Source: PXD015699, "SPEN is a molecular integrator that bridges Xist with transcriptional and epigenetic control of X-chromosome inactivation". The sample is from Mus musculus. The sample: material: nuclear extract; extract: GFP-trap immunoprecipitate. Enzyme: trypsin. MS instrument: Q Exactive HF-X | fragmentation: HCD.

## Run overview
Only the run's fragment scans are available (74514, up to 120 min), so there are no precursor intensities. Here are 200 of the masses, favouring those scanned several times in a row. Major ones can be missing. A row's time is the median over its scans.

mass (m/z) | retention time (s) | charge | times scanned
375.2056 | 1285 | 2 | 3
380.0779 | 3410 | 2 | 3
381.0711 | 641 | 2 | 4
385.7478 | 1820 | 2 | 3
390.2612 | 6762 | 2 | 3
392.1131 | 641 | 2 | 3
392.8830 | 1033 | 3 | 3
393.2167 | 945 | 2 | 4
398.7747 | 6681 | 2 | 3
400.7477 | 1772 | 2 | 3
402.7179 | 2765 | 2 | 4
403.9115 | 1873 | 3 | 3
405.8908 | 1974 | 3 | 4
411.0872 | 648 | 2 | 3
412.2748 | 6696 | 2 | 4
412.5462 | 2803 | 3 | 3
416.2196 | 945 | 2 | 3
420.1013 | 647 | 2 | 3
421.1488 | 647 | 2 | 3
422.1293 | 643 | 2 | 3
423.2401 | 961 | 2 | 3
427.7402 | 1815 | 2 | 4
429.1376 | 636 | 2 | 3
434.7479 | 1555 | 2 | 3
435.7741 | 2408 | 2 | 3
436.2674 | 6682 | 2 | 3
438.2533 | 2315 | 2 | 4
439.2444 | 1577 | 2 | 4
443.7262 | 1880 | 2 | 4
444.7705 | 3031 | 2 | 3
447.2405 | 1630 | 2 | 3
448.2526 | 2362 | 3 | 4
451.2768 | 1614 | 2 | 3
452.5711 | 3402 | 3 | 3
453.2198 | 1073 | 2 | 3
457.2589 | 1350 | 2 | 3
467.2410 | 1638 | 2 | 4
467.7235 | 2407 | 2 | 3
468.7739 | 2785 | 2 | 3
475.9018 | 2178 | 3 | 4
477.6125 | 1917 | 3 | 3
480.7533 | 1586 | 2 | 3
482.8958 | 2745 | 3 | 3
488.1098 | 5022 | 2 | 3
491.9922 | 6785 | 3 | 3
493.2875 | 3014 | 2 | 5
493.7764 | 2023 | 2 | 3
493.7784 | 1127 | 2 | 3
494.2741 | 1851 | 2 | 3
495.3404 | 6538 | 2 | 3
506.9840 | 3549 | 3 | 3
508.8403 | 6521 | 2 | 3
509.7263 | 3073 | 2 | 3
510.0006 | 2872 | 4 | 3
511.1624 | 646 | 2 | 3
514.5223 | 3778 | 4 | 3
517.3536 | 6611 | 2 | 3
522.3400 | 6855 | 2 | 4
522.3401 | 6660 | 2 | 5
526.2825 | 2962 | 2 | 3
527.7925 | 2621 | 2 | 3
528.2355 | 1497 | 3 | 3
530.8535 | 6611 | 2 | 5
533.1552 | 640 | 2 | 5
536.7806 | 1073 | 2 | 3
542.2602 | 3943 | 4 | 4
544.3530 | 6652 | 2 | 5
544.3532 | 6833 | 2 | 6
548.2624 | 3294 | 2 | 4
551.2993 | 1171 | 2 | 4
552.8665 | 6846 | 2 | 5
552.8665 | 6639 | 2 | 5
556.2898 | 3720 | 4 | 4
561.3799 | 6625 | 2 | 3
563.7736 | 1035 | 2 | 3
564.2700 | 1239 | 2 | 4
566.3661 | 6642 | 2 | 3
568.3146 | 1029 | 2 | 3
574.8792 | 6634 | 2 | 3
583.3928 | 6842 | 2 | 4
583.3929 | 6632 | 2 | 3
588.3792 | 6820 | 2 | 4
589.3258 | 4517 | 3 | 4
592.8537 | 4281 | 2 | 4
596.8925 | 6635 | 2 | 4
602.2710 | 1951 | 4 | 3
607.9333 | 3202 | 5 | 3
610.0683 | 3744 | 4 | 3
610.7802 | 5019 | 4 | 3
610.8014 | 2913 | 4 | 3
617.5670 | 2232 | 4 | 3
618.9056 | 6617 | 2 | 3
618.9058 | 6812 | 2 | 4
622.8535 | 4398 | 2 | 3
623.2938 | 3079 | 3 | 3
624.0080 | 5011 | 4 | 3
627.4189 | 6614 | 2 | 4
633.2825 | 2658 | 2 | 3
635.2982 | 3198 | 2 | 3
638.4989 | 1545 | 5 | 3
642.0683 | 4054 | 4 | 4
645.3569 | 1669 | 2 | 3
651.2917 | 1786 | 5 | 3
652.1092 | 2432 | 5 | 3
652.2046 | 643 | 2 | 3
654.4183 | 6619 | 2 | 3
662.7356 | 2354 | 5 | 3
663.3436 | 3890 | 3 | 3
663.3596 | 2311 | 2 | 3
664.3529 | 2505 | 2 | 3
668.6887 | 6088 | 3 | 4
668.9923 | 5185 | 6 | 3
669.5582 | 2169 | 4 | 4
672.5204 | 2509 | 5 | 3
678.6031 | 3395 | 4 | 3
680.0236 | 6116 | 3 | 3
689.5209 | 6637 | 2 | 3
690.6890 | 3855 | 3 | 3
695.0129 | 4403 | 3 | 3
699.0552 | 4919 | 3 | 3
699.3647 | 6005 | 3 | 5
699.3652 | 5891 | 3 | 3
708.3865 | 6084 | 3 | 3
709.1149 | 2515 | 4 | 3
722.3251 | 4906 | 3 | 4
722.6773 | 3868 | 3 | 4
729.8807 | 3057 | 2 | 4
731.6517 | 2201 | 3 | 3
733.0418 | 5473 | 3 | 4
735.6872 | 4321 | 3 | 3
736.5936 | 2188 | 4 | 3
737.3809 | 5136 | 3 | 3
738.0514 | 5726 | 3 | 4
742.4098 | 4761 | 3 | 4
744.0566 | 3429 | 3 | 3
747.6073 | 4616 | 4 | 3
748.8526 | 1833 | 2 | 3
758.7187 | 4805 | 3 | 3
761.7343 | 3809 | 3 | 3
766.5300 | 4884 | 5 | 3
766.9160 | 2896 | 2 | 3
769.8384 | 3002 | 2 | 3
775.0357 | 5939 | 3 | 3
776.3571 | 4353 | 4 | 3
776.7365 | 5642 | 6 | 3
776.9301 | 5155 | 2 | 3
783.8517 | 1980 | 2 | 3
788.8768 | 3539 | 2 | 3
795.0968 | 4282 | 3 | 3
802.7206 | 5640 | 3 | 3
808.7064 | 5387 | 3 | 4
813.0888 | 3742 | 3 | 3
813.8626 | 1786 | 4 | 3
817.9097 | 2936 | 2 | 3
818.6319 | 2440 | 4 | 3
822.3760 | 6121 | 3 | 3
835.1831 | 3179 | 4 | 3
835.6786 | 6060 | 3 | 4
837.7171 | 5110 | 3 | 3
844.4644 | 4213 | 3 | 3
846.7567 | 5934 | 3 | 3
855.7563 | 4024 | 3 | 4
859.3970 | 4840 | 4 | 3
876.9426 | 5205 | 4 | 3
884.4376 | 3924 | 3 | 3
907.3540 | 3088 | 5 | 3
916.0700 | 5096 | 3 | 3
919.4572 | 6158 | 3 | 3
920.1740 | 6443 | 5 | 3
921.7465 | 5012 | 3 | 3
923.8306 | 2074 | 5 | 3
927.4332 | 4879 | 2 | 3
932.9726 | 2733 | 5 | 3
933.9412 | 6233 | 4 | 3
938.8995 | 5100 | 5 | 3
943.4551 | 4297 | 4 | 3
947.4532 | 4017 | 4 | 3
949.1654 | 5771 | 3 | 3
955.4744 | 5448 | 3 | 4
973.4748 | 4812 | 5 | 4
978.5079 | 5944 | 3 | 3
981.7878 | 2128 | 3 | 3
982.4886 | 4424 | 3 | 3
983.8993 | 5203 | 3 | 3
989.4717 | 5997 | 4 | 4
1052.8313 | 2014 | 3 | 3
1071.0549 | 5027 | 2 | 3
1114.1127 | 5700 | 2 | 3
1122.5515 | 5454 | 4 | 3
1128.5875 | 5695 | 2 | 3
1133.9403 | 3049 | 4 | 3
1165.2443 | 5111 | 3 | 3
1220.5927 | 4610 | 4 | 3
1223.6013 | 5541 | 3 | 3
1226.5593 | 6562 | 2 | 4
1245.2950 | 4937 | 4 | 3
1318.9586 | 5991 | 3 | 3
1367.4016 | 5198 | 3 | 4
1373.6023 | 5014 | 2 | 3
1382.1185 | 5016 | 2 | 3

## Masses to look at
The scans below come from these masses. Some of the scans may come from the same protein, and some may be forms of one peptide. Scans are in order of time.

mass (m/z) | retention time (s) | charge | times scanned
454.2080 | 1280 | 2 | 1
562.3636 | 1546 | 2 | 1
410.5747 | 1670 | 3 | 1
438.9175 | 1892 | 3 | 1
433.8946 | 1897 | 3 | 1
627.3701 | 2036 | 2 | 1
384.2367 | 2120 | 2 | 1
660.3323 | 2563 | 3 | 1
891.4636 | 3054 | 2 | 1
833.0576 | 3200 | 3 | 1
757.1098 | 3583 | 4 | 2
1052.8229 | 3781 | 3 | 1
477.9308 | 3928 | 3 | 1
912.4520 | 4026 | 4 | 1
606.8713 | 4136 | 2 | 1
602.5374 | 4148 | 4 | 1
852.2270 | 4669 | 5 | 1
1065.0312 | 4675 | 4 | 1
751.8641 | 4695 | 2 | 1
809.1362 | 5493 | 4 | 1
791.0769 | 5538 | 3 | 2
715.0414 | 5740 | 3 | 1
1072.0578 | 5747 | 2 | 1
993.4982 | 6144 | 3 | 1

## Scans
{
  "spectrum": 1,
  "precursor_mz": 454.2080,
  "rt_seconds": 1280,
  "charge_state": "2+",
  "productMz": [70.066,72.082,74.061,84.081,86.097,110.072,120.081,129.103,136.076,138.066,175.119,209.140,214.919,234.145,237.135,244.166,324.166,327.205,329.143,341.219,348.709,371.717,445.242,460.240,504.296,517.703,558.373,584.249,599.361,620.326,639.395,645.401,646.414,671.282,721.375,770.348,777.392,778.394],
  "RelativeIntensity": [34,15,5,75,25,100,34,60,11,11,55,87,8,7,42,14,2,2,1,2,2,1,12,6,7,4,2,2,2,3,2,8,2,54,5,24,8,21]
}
Assignments: 175.12 -> y1; 584.25 -> y4; 671.28 -> y5; 770.35 -> y6; 237.14 -> b2; 324.17 -> b3; 209.14 -> a2; 72.08 -> Imm-V; 110.07 -> Imm-H; 136.08 -> Imm-Y
Putative IDs:
  HVSMYDR 95%

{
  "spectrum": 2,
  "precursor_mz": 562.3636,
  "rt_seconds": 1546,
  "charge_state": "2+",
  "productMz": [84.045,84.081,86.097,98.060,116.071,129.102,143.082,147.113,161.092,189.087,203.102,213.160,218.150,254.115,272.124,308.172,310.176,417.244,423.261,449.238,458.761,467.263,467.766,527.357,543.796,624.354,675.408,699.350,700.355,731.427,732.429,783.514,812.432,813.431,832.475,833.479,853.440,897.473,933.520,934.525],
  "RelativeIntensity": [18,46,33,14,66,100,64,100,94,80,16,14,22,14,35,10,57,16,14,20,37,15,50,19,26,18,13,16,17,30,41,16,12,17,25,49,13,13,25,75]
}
Assignments: 147.11 -> y1; 218.15 -> y2; 527.36 -> y5; 783.51 -> y7; 213.16 -> b2; 129.10 -> y1-H2O; 84.05 -> Imm-Q-NH3; 84.08 -> Imm-K-NH3; 86.10 -> Imm-L/I
Putative IDs:
  VLQKQPLVAK 99%

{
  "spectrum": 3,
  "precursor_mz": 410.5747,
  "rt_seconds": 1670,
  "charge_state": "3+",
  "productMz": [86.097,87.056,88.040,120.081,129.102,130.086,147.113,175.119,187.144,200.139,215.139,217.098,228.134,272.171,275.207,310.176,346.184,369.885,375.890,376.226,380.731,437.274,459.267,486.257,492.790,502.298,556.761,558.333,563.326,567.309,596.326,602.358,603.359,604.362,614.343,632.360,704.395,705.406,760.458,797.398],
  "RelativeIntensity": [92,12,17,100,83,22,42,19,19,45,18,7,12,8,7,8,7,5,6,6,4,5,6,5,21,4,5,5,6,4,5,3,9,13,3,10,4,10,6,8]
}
Assignments: 147.11 -> y1; 275.21 -> y2; 632.36 -> y5; 760.46 -> y6; 380.73 -> y6^2; 437.27 -> y7^2; 558.33 -> y9^2; 228.13 -> b2; 129.10 -> y1-H2O; 130.09 -> y1-NH3; 492.79 -> y8-H2O^2; 87.06 -> a1; 200.14 -> a2; 486.26 -> int. EIKD; 86.10 -> Imm-L/I; 88.04 -> Imm-D
Putative IDs:
  NIEIKDELKK 99%

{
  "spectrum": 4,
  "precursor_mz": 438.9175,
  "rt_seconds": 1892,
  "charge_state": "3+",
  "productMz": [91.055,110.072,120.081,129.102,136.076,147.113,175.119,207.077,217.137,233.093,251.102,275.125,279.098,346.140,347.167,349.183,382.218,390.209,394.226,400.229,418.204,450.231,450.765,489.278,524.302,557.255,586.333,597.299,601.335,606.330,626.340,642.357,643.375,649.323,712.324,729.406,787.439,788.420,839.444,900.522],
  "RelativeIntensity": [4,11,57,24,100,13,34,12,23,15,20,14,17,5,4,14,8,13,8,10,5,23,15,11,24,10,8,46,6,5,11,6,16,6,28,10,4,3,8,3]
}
Assignments: -
Putative IDs: unidentified

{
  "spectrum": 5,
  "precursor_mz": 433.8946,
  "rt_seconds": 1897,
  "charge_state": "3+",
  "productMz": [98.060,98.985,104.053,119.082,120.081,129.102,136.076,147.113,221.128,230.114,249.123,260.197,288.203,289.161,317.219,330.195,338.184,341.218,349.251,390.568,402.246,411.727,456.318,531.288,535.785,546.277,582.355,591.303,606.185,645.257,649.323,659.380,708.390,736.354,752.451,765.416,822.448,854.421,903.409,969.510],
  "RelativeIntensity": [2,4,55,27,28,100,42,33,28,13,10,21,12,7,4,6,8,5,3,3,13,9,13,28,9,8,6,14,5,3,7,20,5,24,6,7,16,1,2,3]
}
Assignments: 289.16 -> y2; 402.25 -> y3; 531.29 -> y4; 659.38 -> y5; 330.20 -> y5^2; 822.45 -> y6; 411.73 -> y6^2; 969.51 -> y7; 535.79 -> y8^2; 230.11 -> b2; 591.30 -> y9-NH3^2; 120.08 -> Imm-F; 136.08 -> Imm-Y
Putative IDs:
  TQTFYKELNR 99%

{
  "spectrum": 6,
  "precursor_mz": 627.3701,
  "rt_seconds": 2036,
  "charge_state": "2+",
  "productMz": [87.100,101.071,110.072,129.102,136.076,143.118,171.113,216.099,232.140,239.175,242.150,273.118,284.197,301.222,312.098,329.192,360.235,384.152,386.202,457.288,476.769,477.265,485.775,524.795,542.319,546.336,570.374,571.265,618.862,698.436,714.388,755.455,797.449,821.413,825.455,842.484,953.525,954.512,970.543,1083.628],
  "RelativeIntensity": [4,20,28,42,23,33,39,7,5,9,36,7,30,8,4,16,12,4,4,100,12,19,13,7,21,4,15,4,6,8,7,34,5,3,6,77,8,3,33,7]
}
Assignments: -
Putative IDs: unassigned

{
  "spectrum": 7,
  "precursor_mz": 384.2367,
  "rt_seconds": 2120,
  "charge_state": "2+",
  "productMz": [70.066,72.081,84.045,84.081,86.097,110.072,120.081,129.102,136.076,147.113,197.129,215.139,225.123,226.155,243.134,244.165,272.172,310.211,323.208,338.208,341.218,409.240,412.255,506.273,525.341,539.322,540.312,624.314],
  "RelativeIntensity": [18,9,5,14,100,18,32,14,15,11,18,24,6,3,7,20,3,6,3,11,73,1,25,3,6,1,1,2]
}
Assignments: 147.11 -> y1; 244.17 -> y2; 341.22 -> y3; 412.26 -> y4; 525.34 -> y5; 243.13 -> b2; 129.10 -> y1-H2O; 226.16 -> y2-H2O; 323.21 -> y3-H2O; 225.12 -> b2-H2O; 338.21 -> b3-H2O; 409.24 -> b4-H2O; 215.14 -> a2; 70.07 -> Imm-P; 84.05 -> Imm-E-H2O; 84.08 -> Imm-K-NH3; 86.10 -> Imm-L/I
Putative IDs:
  ELIAPPK 99%

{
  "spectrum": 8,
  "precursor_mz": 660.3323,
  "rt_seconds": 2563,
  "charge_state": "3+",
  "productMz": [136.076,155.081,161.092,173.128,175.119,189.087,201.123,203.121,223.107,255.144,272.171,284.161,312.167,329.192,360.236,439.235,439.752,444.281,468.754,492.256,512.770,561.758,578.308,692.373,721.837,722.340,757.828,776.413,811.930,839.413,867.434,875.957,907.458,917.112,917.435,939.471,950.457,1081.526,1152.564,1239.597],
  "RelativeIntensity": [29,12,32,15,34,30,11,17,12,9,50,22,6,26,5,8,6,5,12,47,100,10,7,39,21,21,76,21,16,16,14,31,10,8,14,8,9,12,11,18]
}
Assignments: 175.12 -> y1; 272.17 -> y2; 329.19 -> y3; 492.26 -> y4; 692.37 -> y6; 907.46 -> y8; 1081.53 -> y10; 1152.56 -> y11; 1239.60 -> y12; 839.41 -> y16^2; 939.47 -> y18^2; 189.09 -> b2; 255.14 -> y2-NH3; 312.17 -> y3-NH3; 284.16 -> b3-H2O; 161.09 -> a2; 155.08 -> int. GP; 173.13 -> int. SL-CO; 201.12 -> int. SL; 136.08 -> Imm-Y
Putative IDs:
  TSLTSLHSASSNTSLYGPR 99%

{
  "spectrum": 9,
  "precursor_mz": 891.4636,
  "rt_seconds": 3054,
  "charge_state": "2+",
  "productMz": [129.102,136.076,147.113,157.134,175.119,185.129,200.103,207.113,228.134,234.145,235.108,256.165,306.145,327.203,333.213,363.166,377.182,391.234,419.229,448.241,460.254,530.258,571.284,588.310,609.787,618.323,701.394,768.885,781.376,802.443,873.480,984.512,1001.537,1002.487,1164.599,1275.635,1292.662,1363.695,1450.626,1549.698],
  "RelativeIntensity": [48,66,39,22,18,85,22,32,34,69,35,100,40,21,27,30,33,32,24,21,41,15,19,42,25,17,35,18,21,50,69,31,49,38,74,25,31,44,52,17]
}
Assignments: 147.11 -> y1; 460.25 -> y4; 588.31 -> y5; 701.39 -> y6; 802.44 -> y7; 873.48 -> y8; 1001.54 -> y9; 1164.60 -> y10; 1292.66 -> y11; 1363.70 -> y12; 185.13 -> b2; 256.17 -> b3; 419.23 -> b4; 618.32 -> b6; 129.10 -> y1-H2O; 571.28 -> y5-NH3; 984.51 -> y9-NH3; 1275.64 -> y11-NH3; 157.13 -> a2; 391.23 -> a4; 200.10 -> int. AQ; 207.11 -> int. AY-CO; 235.11 -> int. AY; 306.15 -> int. AAY; 363.17 -> int. YAQ; 377.18 -> int. AAYA; 136.08 -> Imm-Y
Putative IDs:
  LAAYAQYQATLQNQAK 99%
Likely also present: MDRDLGSVQGFEDVSK/2 at m/z 891.92, with 234.15 -> y2; 333.21 -> y3; 448.24 -> y4; 781.38 -> y7; 1450.63 -> b13; 1549.70 -> b14

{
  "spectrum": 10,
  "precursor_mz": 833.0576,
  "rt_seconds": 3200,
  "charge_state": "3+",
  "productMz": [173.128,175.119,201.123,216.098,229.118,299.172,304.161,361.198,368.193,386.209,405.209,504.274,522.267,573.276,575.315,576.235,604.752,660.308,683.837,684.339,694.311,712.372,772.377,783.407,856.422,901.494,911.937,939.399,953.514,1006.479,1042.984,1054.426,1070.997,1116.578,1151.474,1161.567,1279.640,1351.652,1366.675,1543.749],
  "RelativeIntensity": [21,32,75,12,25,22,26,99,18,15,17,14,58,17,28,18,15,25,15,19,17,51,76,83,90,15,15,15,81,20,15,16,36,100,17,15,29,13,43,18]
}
Assignments: 175.12 -> y1; 361.20 -> y2; 573.28 -> y4; 660.31 -> y5; 901.49 -> y7; 1543.75 -> y15; 772.38 -> y15^2; 856.42 -> y17^2; 1071.00 -> y22^2; 229.12 -> b2; 911.94 -> y18-H2O^2; 201.12 -> a2; 216.10 -> int. TGG; 299.17 -> int. LQG
Putative IDs:
  DLQGGGEEPAPTGGASGDLKSPDWR 90%

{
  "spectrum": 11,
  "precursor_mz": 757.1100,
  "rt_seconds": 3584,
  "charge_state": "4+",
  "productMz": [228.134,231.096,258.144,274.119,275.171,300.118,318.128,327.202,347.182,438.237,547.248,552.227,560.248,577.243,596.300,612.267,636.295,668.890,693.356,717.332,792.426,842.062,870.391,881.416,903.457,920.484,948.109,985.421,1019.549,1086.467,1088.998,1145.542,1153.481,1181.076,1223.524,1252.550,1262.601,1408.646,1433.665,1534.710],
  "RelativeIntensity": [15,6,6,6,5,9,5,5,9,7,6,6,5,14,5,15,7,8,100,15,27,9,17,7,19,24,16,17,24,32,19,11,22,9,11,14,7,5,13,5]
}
Assignments: 636.30 -> y6; 870.39 -> y8; 985.42 -> y9; 1086.47 -> y10; 1223.52 -> y11; 612.27 -> y11^2; 1433.67 -> y13; 717.33 -> y13^2; 1534.71 -> y14; 881.42 -> y16^2; 1089.00 -> y19^2; 1145.54 -> y20^2; 1262.60 -> y22^2; 842.06 -> y22^3; 300.12 -> int. STE-H2O; 318.13 -> int. STE
Putative IDs:
  LASTEYAIYDHNITPLHTDFSGSSTER 90%
Likely also present: MDKNASTFEEVVQVPSAYQK/3 at m/z 757.70, with 275.17 -> y2; 438.24 -> y3; 560.25 -> b5; 596.30 -> y5; 693.36 -> y6; 792.43 -> y7; 920.48 -> y8; 1019.55 -> y9; 1153.48 -> b10; 1252.55 -> b11

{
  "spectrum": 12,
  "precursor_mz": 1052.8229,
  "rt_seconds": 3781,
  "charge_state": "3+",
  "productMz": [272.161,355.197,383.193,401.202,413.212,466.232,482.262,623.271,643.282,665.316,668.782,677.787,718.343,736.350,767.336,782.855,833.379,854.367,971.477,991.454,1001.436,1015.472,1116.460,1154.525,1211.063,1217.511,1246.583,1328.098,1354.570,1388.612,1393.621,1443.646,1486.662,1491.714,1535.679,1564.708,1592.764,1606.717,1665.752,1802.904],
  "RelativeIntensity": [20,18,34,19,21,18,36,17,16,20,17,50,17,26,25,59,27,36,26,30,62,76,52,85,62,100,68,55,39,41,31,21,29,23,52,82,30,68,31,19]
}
Relative to scan 11, this peptide measures about 131.04 Da heavier. Shifted by that mass: scan 11's y6 to 767.34 (y7 here), y8 to 1001.44 (y9 here), y9 to 1116.46 (y10 here), y10 to 1217.51 (y11 here), y11 to 1354.57 (y12 here).
Assignments: 767.34 -> y7; 854.37 -> y8; 1001.44 -> y9; 1116.46 -> y10; 1217.51 -> y11; 1354.57 -> y12; 677.79 -> y12^2; 1564.71 -> y14; 782.86 -> y14^2; 1665.75 -> y15; 833.38 -> y15^2; 1015.47 -> y18^2; 1154.53 -> y20^2; 1211.06 -> y21^2; 1246.58 -> y22^2; 1328.10 -> y23^2; 1486.66 -> y26^2; 991.45 -> y26^3; 272.16 -> b3; 665.32 -> b6; 736.35 -> b7; 1491.71 -> b13; 1592.76 -> b14; 1802.90 -> b16; 668.78 -> y12-H2O^2; 355.20 -> b4-H2O; 718.34 -> b7-H2O
Putative IDs:
  LASTEYAIYDHNITPLHTDFSGSSTERM 99%
Likely also present: DLATVAFCDAQSTQEIHEK/2 at m/z 1053.49, with 401.20 -> b4; 413.21 -> y3; 971.48 -> y8; 1388.61 -> y12; 1535.68 -> y13; 1606.72 -> y14

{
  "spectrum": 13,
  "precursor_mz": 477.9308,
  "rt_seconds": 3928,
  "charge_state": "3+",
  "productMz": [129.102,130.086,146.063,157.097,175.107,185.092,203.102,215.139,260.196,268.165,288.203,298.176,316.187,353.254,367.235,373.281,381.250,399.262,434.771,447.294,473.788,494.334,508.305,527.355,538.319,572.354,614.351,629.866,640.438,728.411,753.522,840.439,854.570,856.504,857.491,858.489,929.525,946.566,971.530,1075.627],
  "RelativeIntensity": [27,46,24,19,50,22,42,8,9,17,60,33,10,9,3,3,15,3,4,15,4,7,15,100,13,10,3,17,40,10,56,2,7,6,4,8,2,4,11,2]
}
Assignments: 288.20 -> y2; 434.77 -> y7^2; 508.31 -> y8^2; 572.35 -> y9^2; 629.87 -> y10^2; 146.06 -> a1
Putative IDs:
  [Acetyl]-MDKFLVRPDLR 99%

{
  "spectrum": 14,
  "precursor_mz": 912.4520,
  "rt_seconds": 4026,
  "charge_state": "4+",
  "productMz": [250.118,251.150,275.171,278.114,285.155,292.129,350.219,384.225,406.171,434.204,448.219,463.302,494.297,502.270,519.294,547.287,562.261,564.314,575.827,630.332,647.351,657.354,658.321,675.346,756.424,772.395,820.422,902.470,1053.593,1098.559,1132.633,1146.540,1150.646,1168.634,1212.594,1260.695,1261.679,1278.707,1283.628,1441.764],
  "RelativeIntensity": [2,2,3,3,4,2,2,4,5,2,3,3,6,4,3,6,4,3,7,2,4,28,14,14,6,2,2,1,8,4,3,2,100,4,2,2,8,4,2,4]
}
Assignments: 275.17 -> y3; 902.47 -> y9; 1146.54 -> y11; 251.15 -> b2; 350.22 -> b3; 463.30 -> b4
Putative IDs:
  HLVLPIALNKEGDEVGAGITDDNEDENSANQIAGK 60%

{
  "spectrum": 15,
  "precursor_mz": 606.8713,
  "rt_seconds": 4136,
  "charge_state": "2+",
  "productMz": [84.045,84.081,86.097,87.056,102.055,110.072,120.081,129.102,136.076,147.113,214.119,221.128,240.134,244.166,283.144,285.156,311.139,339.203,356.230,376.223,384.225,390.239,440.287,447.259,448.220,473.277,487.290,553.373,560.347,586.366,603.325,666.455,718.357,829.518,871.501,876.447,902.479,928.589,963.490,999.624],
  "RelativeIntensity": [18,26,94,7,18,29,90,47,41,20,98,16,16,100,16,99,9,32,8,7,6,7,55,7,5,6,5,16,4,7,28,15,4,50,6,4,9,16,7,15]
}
Assignments: 147.11 -> y1; 244.17 -> y2; 440.29 -> y4; 553.37 -> y5; 666.46 -> y6; 829.52 -> y7; 928.59 -> y8; 999.62 -> y9; 214.12 -> b2; 285.16 -> b3; 384.23 -> b4; 129.10 -> y1-H2O; 356.23 -> a4; 376.22 -> int. VYL; 390.24 -> int. YLL; 447.26 -> int. AVYL; 448.22 -> int. NAVY; 487.29 -> int. YLLP; 84.08 -> Imm-K-NH3; 86.10 -> Imm-L/I; 87.06 -> Imm-N; 136.08 -> Imm-Y
Putative IDs:
  VNAVYLLPVPK 99%

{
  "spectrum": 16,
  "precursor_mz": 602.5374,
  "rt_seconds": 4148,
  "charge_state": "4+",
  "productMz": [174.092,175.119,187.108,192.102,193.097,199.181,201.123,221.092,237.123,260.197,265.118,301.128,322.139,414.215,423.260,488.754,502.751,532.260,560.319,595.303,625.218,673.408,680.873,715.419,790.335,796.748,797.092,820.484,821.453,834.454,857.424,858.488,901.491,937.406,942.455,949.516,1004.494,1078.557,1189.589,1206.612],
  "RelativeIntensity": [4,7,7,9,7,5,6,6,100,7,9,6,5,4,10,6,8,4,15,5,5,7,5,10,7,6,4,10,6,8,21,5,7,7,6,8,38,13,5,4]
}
Assignments: 260.20 -> y2; 423.26 -> y3; 560.32 -> y4; 673.41 -> y5; 949.52 -> y7; 1078.56 -> y8; 1206.61 -> y9; 942.46 -> y15^2; 265.12 -> b2; 322.14 -> b3; 1189.59 -> y9-NH3; 595.30 -> y9-NH3^2; 237.12 -> a2; 193.10 -> int. YG-CO; 221.09 -> int. YG; 301.13 -> int. HY; 414.22 -> int. IHY
Putative IDs:
  TYGAMDDKTAFQEEFIHYLK 99%

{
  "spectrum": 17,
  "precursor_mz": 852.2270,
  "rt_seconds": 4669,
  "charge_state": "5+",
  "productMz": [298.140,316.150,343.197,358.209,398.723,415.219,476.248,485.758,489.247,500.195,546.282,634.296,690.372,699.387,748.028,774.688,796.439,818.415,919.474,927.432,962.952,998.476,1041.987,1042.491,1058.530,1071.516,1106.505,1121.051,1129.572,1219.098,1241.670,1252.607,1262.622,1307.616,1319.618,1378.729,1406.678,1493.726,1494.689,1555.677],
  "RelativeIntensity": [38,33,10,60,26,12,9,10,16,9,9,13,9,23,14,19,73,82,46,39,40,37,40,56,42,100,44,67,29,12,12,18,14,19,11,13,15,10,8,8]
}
Assignments: 358.21 -> y3; 489.25 -> y4; 699.39 -> y6; 796.44 -> y7; 398.72 -> y7^2; 1241.67 -> y11; 1378.73 -> y12; 919.47 -> y16^2; 818.42 -> b15^2; 1319.62 -> b24^2; 298.14 -> int. EVS-H2O; 316.15 -> int. EVS; 500.20 -> int. PESGE
Putative IDs:
  TVKPPEDQLKPESGEVSSSFNYSMLQHLGQFPPLMPNK 60%

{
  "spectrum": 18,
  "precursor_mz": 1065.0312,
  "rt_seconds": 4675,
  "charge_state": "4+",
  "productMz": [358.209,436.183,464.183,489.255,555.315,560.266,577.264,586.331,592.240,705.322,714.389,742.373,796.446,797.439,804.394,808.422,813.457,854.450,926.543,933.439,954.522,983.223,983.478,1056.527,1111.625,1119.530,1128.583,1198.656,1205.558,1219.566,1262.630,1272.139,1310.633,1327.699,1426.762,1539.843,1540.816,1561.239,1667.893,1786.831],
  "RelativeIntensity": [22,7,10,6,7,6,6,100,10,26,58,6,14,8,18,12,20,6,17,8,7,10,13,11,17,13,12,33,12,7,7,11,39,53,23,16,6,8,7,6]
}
Assignments: 358.21 -> y3; 489.26 -> y4; 796.45 -> y7; 1128.58 -> y10; 1561.24 -> y28^2; 1310.63 -> b24-H2O^2
Putative IDs:
  TVKPPEDQLKPESGEVSSSFNYSMLQHLGQFPPLMPNK 60%

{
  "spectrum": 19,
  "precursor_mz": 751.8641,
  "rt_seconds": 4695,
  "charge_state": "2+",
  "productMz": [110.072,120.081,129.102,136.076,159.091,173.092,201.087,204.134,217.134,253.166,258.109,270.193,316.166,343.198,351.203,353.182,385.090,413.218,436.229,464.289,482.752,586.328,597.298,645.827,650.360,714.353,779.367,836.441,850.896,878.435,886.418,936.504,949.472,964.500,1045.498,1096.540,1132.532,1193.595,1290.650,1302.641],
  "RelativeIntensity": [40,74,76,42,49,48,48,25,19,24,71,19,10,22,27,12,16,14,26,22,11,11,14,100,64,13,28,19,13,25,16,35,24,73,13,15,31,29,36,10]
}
Assignments: 204.13 -> y2; 351.20 -> y3; 464.29 -> y4; 1045.50 -> y9; 1132.53 -> y10; 1302.64 -> y12; 201.09 -> b2; 258.11 -> b3; 129.10 -> y1-H2O; 353.18 -> b4-H2O; 173.09 -> a2; 120.08 -> Imm-F; 136.08 -> Imm-Y
Putative IDs:
  AEGLSCDYTVLFGK 99%

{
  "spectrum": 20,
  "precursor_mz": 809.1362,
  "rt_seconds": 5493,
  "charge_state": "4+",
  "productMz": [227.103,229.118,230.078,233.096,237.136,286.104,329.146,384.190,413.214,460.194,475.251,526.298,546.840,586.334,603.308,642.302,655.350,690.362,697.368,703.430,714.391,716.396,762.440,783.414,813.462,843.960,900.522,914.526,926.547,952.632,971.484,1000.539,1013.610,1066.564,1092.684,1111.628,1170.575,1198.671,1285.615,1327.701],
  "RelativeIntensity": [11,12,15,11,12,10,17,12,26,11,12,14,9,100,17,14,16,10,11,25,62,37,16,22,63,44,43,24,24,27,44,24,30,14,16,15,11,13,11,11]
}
Assignments: -
Putative IDs: no confident match

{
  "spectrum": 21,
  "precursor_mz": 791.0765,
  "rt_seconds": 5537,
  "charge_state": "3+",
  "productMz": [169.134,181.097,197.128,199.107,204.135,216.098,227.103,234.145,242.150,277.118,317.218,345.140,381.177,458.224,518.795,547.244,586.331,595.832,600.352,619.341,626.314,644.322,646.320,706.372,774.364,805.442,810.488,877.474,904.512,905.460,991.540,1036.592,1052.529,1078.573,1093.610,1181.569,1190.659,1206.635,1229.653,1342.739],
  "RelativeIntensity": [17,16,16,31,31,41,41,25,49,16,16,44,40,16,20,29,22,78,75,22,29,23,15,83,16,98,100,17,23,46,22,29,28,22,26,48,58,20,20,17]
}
Assignments: 204.14 -> y2; 317.22 -> y3; 600.35 -> y5; 810.49 -> y7; 1036.59 -> y9; 518.80 -> y9^2; 1093.61 -> y10; 1190.66 -> y11; 595.83 -> y11^2; 905.46 -> b8; 1052.53 -> b9; 1181.57 -> b10; 199.11 -> b2-NH3; 774.36 -> b7-H2O; 227.10 -> int. EP; 277.12 -> int. FE; 381.18 -> int. EPGP
Putative IDs:
  KSNLMMSLFEPGPEPLPWLGK 90%

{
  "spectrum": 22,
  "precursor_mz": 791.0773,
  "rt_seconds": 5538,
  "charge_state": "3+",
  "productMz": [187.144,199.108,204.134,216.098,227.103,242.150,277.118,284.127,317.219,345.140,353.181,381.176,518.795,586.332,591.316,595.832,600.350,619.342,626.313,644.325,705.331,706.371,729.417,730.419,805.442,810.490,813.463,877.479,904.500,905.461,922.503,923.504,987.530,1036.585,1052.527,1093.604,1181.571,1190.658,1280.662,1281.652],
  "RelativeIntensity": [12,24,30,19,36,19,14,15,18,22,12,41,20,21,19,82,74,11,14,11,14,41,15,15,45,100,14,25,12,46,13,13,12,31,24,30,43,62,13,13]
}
The same precursor as scan 21 and at about the same time. The peaks in common include scan 21's y3, y5, y7, y9, y9^2, y10, y11 and y11^2.
Assignments: 204.13 -> y2; 317.22 -> y3; 600.35 -> y5; 810.49 -> y7; 1036.59 -> y9; 518.80 -> y9^2; 1093.60 -> y10; 1190.66 -> y11; 595.83 -> y11^2; 905.46 -> b8; 1052.53 -> b9; 1181.57 -> b10; 922.50 -> y8-NH3; 199.11 -> b2-NH3; 227.10 -> int. EP; 277.12 -> int. FE; 381.18 -> int. EPGP; 591.32 -> int. PGPEPL; 923.50 -> y8-NH3+i
Putative IDs:
  KSNLMMSLFEPGPEPLPWLGK 99%

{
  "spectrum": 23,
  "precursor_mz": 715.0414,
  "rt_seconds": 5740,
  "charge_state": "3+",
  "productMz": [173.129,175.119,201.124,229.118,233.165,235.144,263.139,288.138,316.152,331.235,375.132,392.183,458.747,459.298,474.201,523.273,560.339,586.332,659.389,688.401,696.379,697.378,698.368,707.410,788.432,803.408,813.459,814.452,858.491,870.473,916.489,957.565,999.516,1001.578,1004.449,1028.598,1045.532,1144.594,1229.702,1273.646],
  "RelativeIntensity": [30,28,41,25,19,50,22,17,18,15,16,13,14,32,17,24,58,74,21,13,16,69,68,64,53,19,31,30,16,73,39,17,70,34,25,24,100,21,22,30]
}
Assignments: 331.24 -> y3; 459.30 -> y5; 560.34 -> y6; 707.41 -> y7; 870.47 -> y8; 999.52 -> y9; 659.39 -> b5; 788.43 -> b6; 916.49 -> b7; 458.75 -> b7^2; 1045.53 -> b8; 523.27 -> b8^2; 1144.59 -> b9; 1273.65 -> b10; 201.12 -> y2-NH3; 233.17 -> a2; 229.12 -> int. EV; 392.18 -> int. VEY
Putative IDs:
  IFRELEQEVEYFTGALAK 99%

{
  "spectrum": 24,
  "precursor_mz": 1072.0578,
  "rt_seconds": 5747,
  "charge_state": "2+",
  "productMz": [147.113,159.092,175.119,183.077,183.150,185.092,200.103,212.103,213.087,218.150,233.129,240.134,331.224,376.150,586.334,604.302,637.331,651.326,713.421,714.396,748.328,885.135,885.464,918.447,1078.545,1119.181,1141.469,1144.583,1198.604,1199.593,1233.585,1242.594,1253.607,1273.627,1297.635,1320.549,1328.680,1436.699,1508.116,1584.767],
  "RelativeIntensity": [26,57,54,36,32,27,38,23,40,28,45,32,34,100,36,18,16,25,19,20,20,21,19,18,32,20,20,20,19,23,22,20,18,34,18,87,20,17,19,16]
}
Assignments: 147.11 -> y1; 218.15 -> y2; 1144.58 -> b9; 1273.63 -> b10; 637.33 -> b10^2; 1436.70 -> b11
Putative IDs:
  IFRELEQEVEYFTGALAK 90%

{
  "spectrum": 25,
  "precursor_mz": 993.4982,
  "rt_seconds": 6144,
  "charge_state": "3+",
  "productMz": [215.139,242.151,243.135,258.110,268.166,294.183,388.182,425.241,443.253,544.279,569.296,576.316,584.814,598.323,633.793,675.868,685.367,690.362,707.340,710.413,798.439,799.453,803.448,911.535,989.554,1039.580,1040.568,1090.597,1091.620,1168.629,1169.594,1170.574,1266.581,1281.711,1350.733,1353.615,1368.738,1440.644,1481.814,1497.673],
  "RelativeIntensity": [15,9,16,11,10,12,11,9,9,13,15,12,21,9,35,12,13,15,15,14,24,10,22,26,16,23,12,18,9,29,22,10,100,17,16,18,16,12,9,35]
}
Assignments: 294.18 -> y2; 544.28 -> y4; 707.34 -> y5; 1266.58 -> y11; 633.79 -> y11^2; 1353.62 -> y12; 1440.64 -> y13; 1497.67 -> y14; 388.18 -> b4; 598.32 -> b6; 798.44 -> b8; 911.54 -> b9; 1039.58 -> b10; 1168.63 -> b11; 584.81 -> b11^2; 1281.71 -> b12; 1368.74 -> b13; 1481.81 -> b14; 1350.73 -> b13-H2O; 675.87 -> b13-H2O^2; 215.14 -> int. EL-CO; 242.15 -> int. LQ; 243.14 -> int. EL; 258.11 -> int. QE; 443.25 -> int. ELSL
Putative IDs:
  KGSDPLSLLQELSLGSSPGSNGFYSYFK 99%

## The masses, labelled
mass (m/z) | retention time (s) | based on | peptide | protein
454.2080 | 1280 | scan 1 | HVSMYDR | Gtf3c5
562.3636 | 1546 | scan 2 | VLQKQPLVAK | Mbtd1
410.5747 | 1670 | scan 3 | NIEIKDELKK | UPF0461 protein C5orf24 homolog (Q80X32)
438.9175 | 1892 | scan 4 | unlabelled | -
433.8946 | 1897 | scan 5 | TQTFYKELNR | Ints14
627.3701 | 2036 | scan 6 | unlabelled | -
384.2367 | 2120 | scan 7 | ELIAPPK | Helz
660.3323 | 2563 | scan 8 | TSLTSLHSASSNTSLYGPR | Shkbp1
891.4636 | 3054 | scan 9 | LAAYAQYQATLQNQAK | Mbtd1
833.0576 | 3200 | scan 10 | DLQGGGEEPAPTGGASGDLKSPDWR | Alkbh2
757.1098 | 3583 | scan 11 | LASTEYAIYDHNITPLHTDFSGSSTER | Ints14
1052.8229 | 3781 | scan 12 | LASTEYAIYDHNITPLHTDFSGSSTERM | Ints14
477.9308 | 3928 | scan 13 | [Acetyl]-MDKFLVRPDLR | Alkbh2
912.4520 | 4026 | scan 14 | HLVLPIALNKEGDEVGAGITDDNEDENSANQIAGK (uncertain) | Ints14, if the peptide is right
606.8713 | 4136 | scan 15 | VNAVYLLPVPK | Helz
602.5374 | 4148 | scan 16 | TYGAMDDKTAFQEEFIHYLK | Ncapg
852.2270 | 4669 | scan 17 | TVKPPEDQLKPESGEVSSSFNYSMLQHLGQFPPLMPNK (uncertain) | Helz, if the peptide is right
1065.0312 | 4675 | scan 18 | TVKPPEDQLKPESGEVSSSFNYSMLQHLGQFPPLMPNK (uncertain) | Helz, if the peptide is right
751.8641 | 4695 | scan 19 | AEGLSCDYTVLFGK | Alkbh2
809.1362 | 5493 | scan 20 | unlabelled | -
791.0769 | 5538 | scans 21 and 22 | KSNLMMSLFEPGPEPLPWLGK | Ints14
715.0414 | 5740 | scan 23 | IFRELEQEVEYFTGALAK | Alkbh2
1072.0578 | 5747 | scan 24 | IFRELEQEVEYFTGALAK | Alkbh2
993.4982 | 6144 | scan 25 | KGSDPLSLLQELSLGSSPGSNGFYSYFK | Helz

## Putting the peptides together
- Scans 2 and 9: 2 peptides of MBT domain-containing protein 1 (Mbtd1, Q6P5G3). These scans cover residues 106-131 of its 631 residues.
- Scans 5, 11, 12, 21 and 22: 4 peptides of Integrator complex subunit 14 (Ints14, Q8R3P6). These scans cover residues 345-365, 430-439 and 488-515 of its 515 residues. Scan 14 may belong here too.
- Scans 7, 15 and 25: 3 peptides of Probable helicase with zinc finger domain (Helz, Q6DFV5). These scans cover residues 531-541, 1851-1857 and 1937-1964 of its 1964 residues. Scans 17 and 18 may belong here too.
- Scans 10, 13, 19, 23 and 24: 4 peptides of DNA oxidative demethylase ALKBH2 (Alkbh2, Q6P6J4). These scans cover residues 1-36, 40-53 and 59-76 of its 239 residues.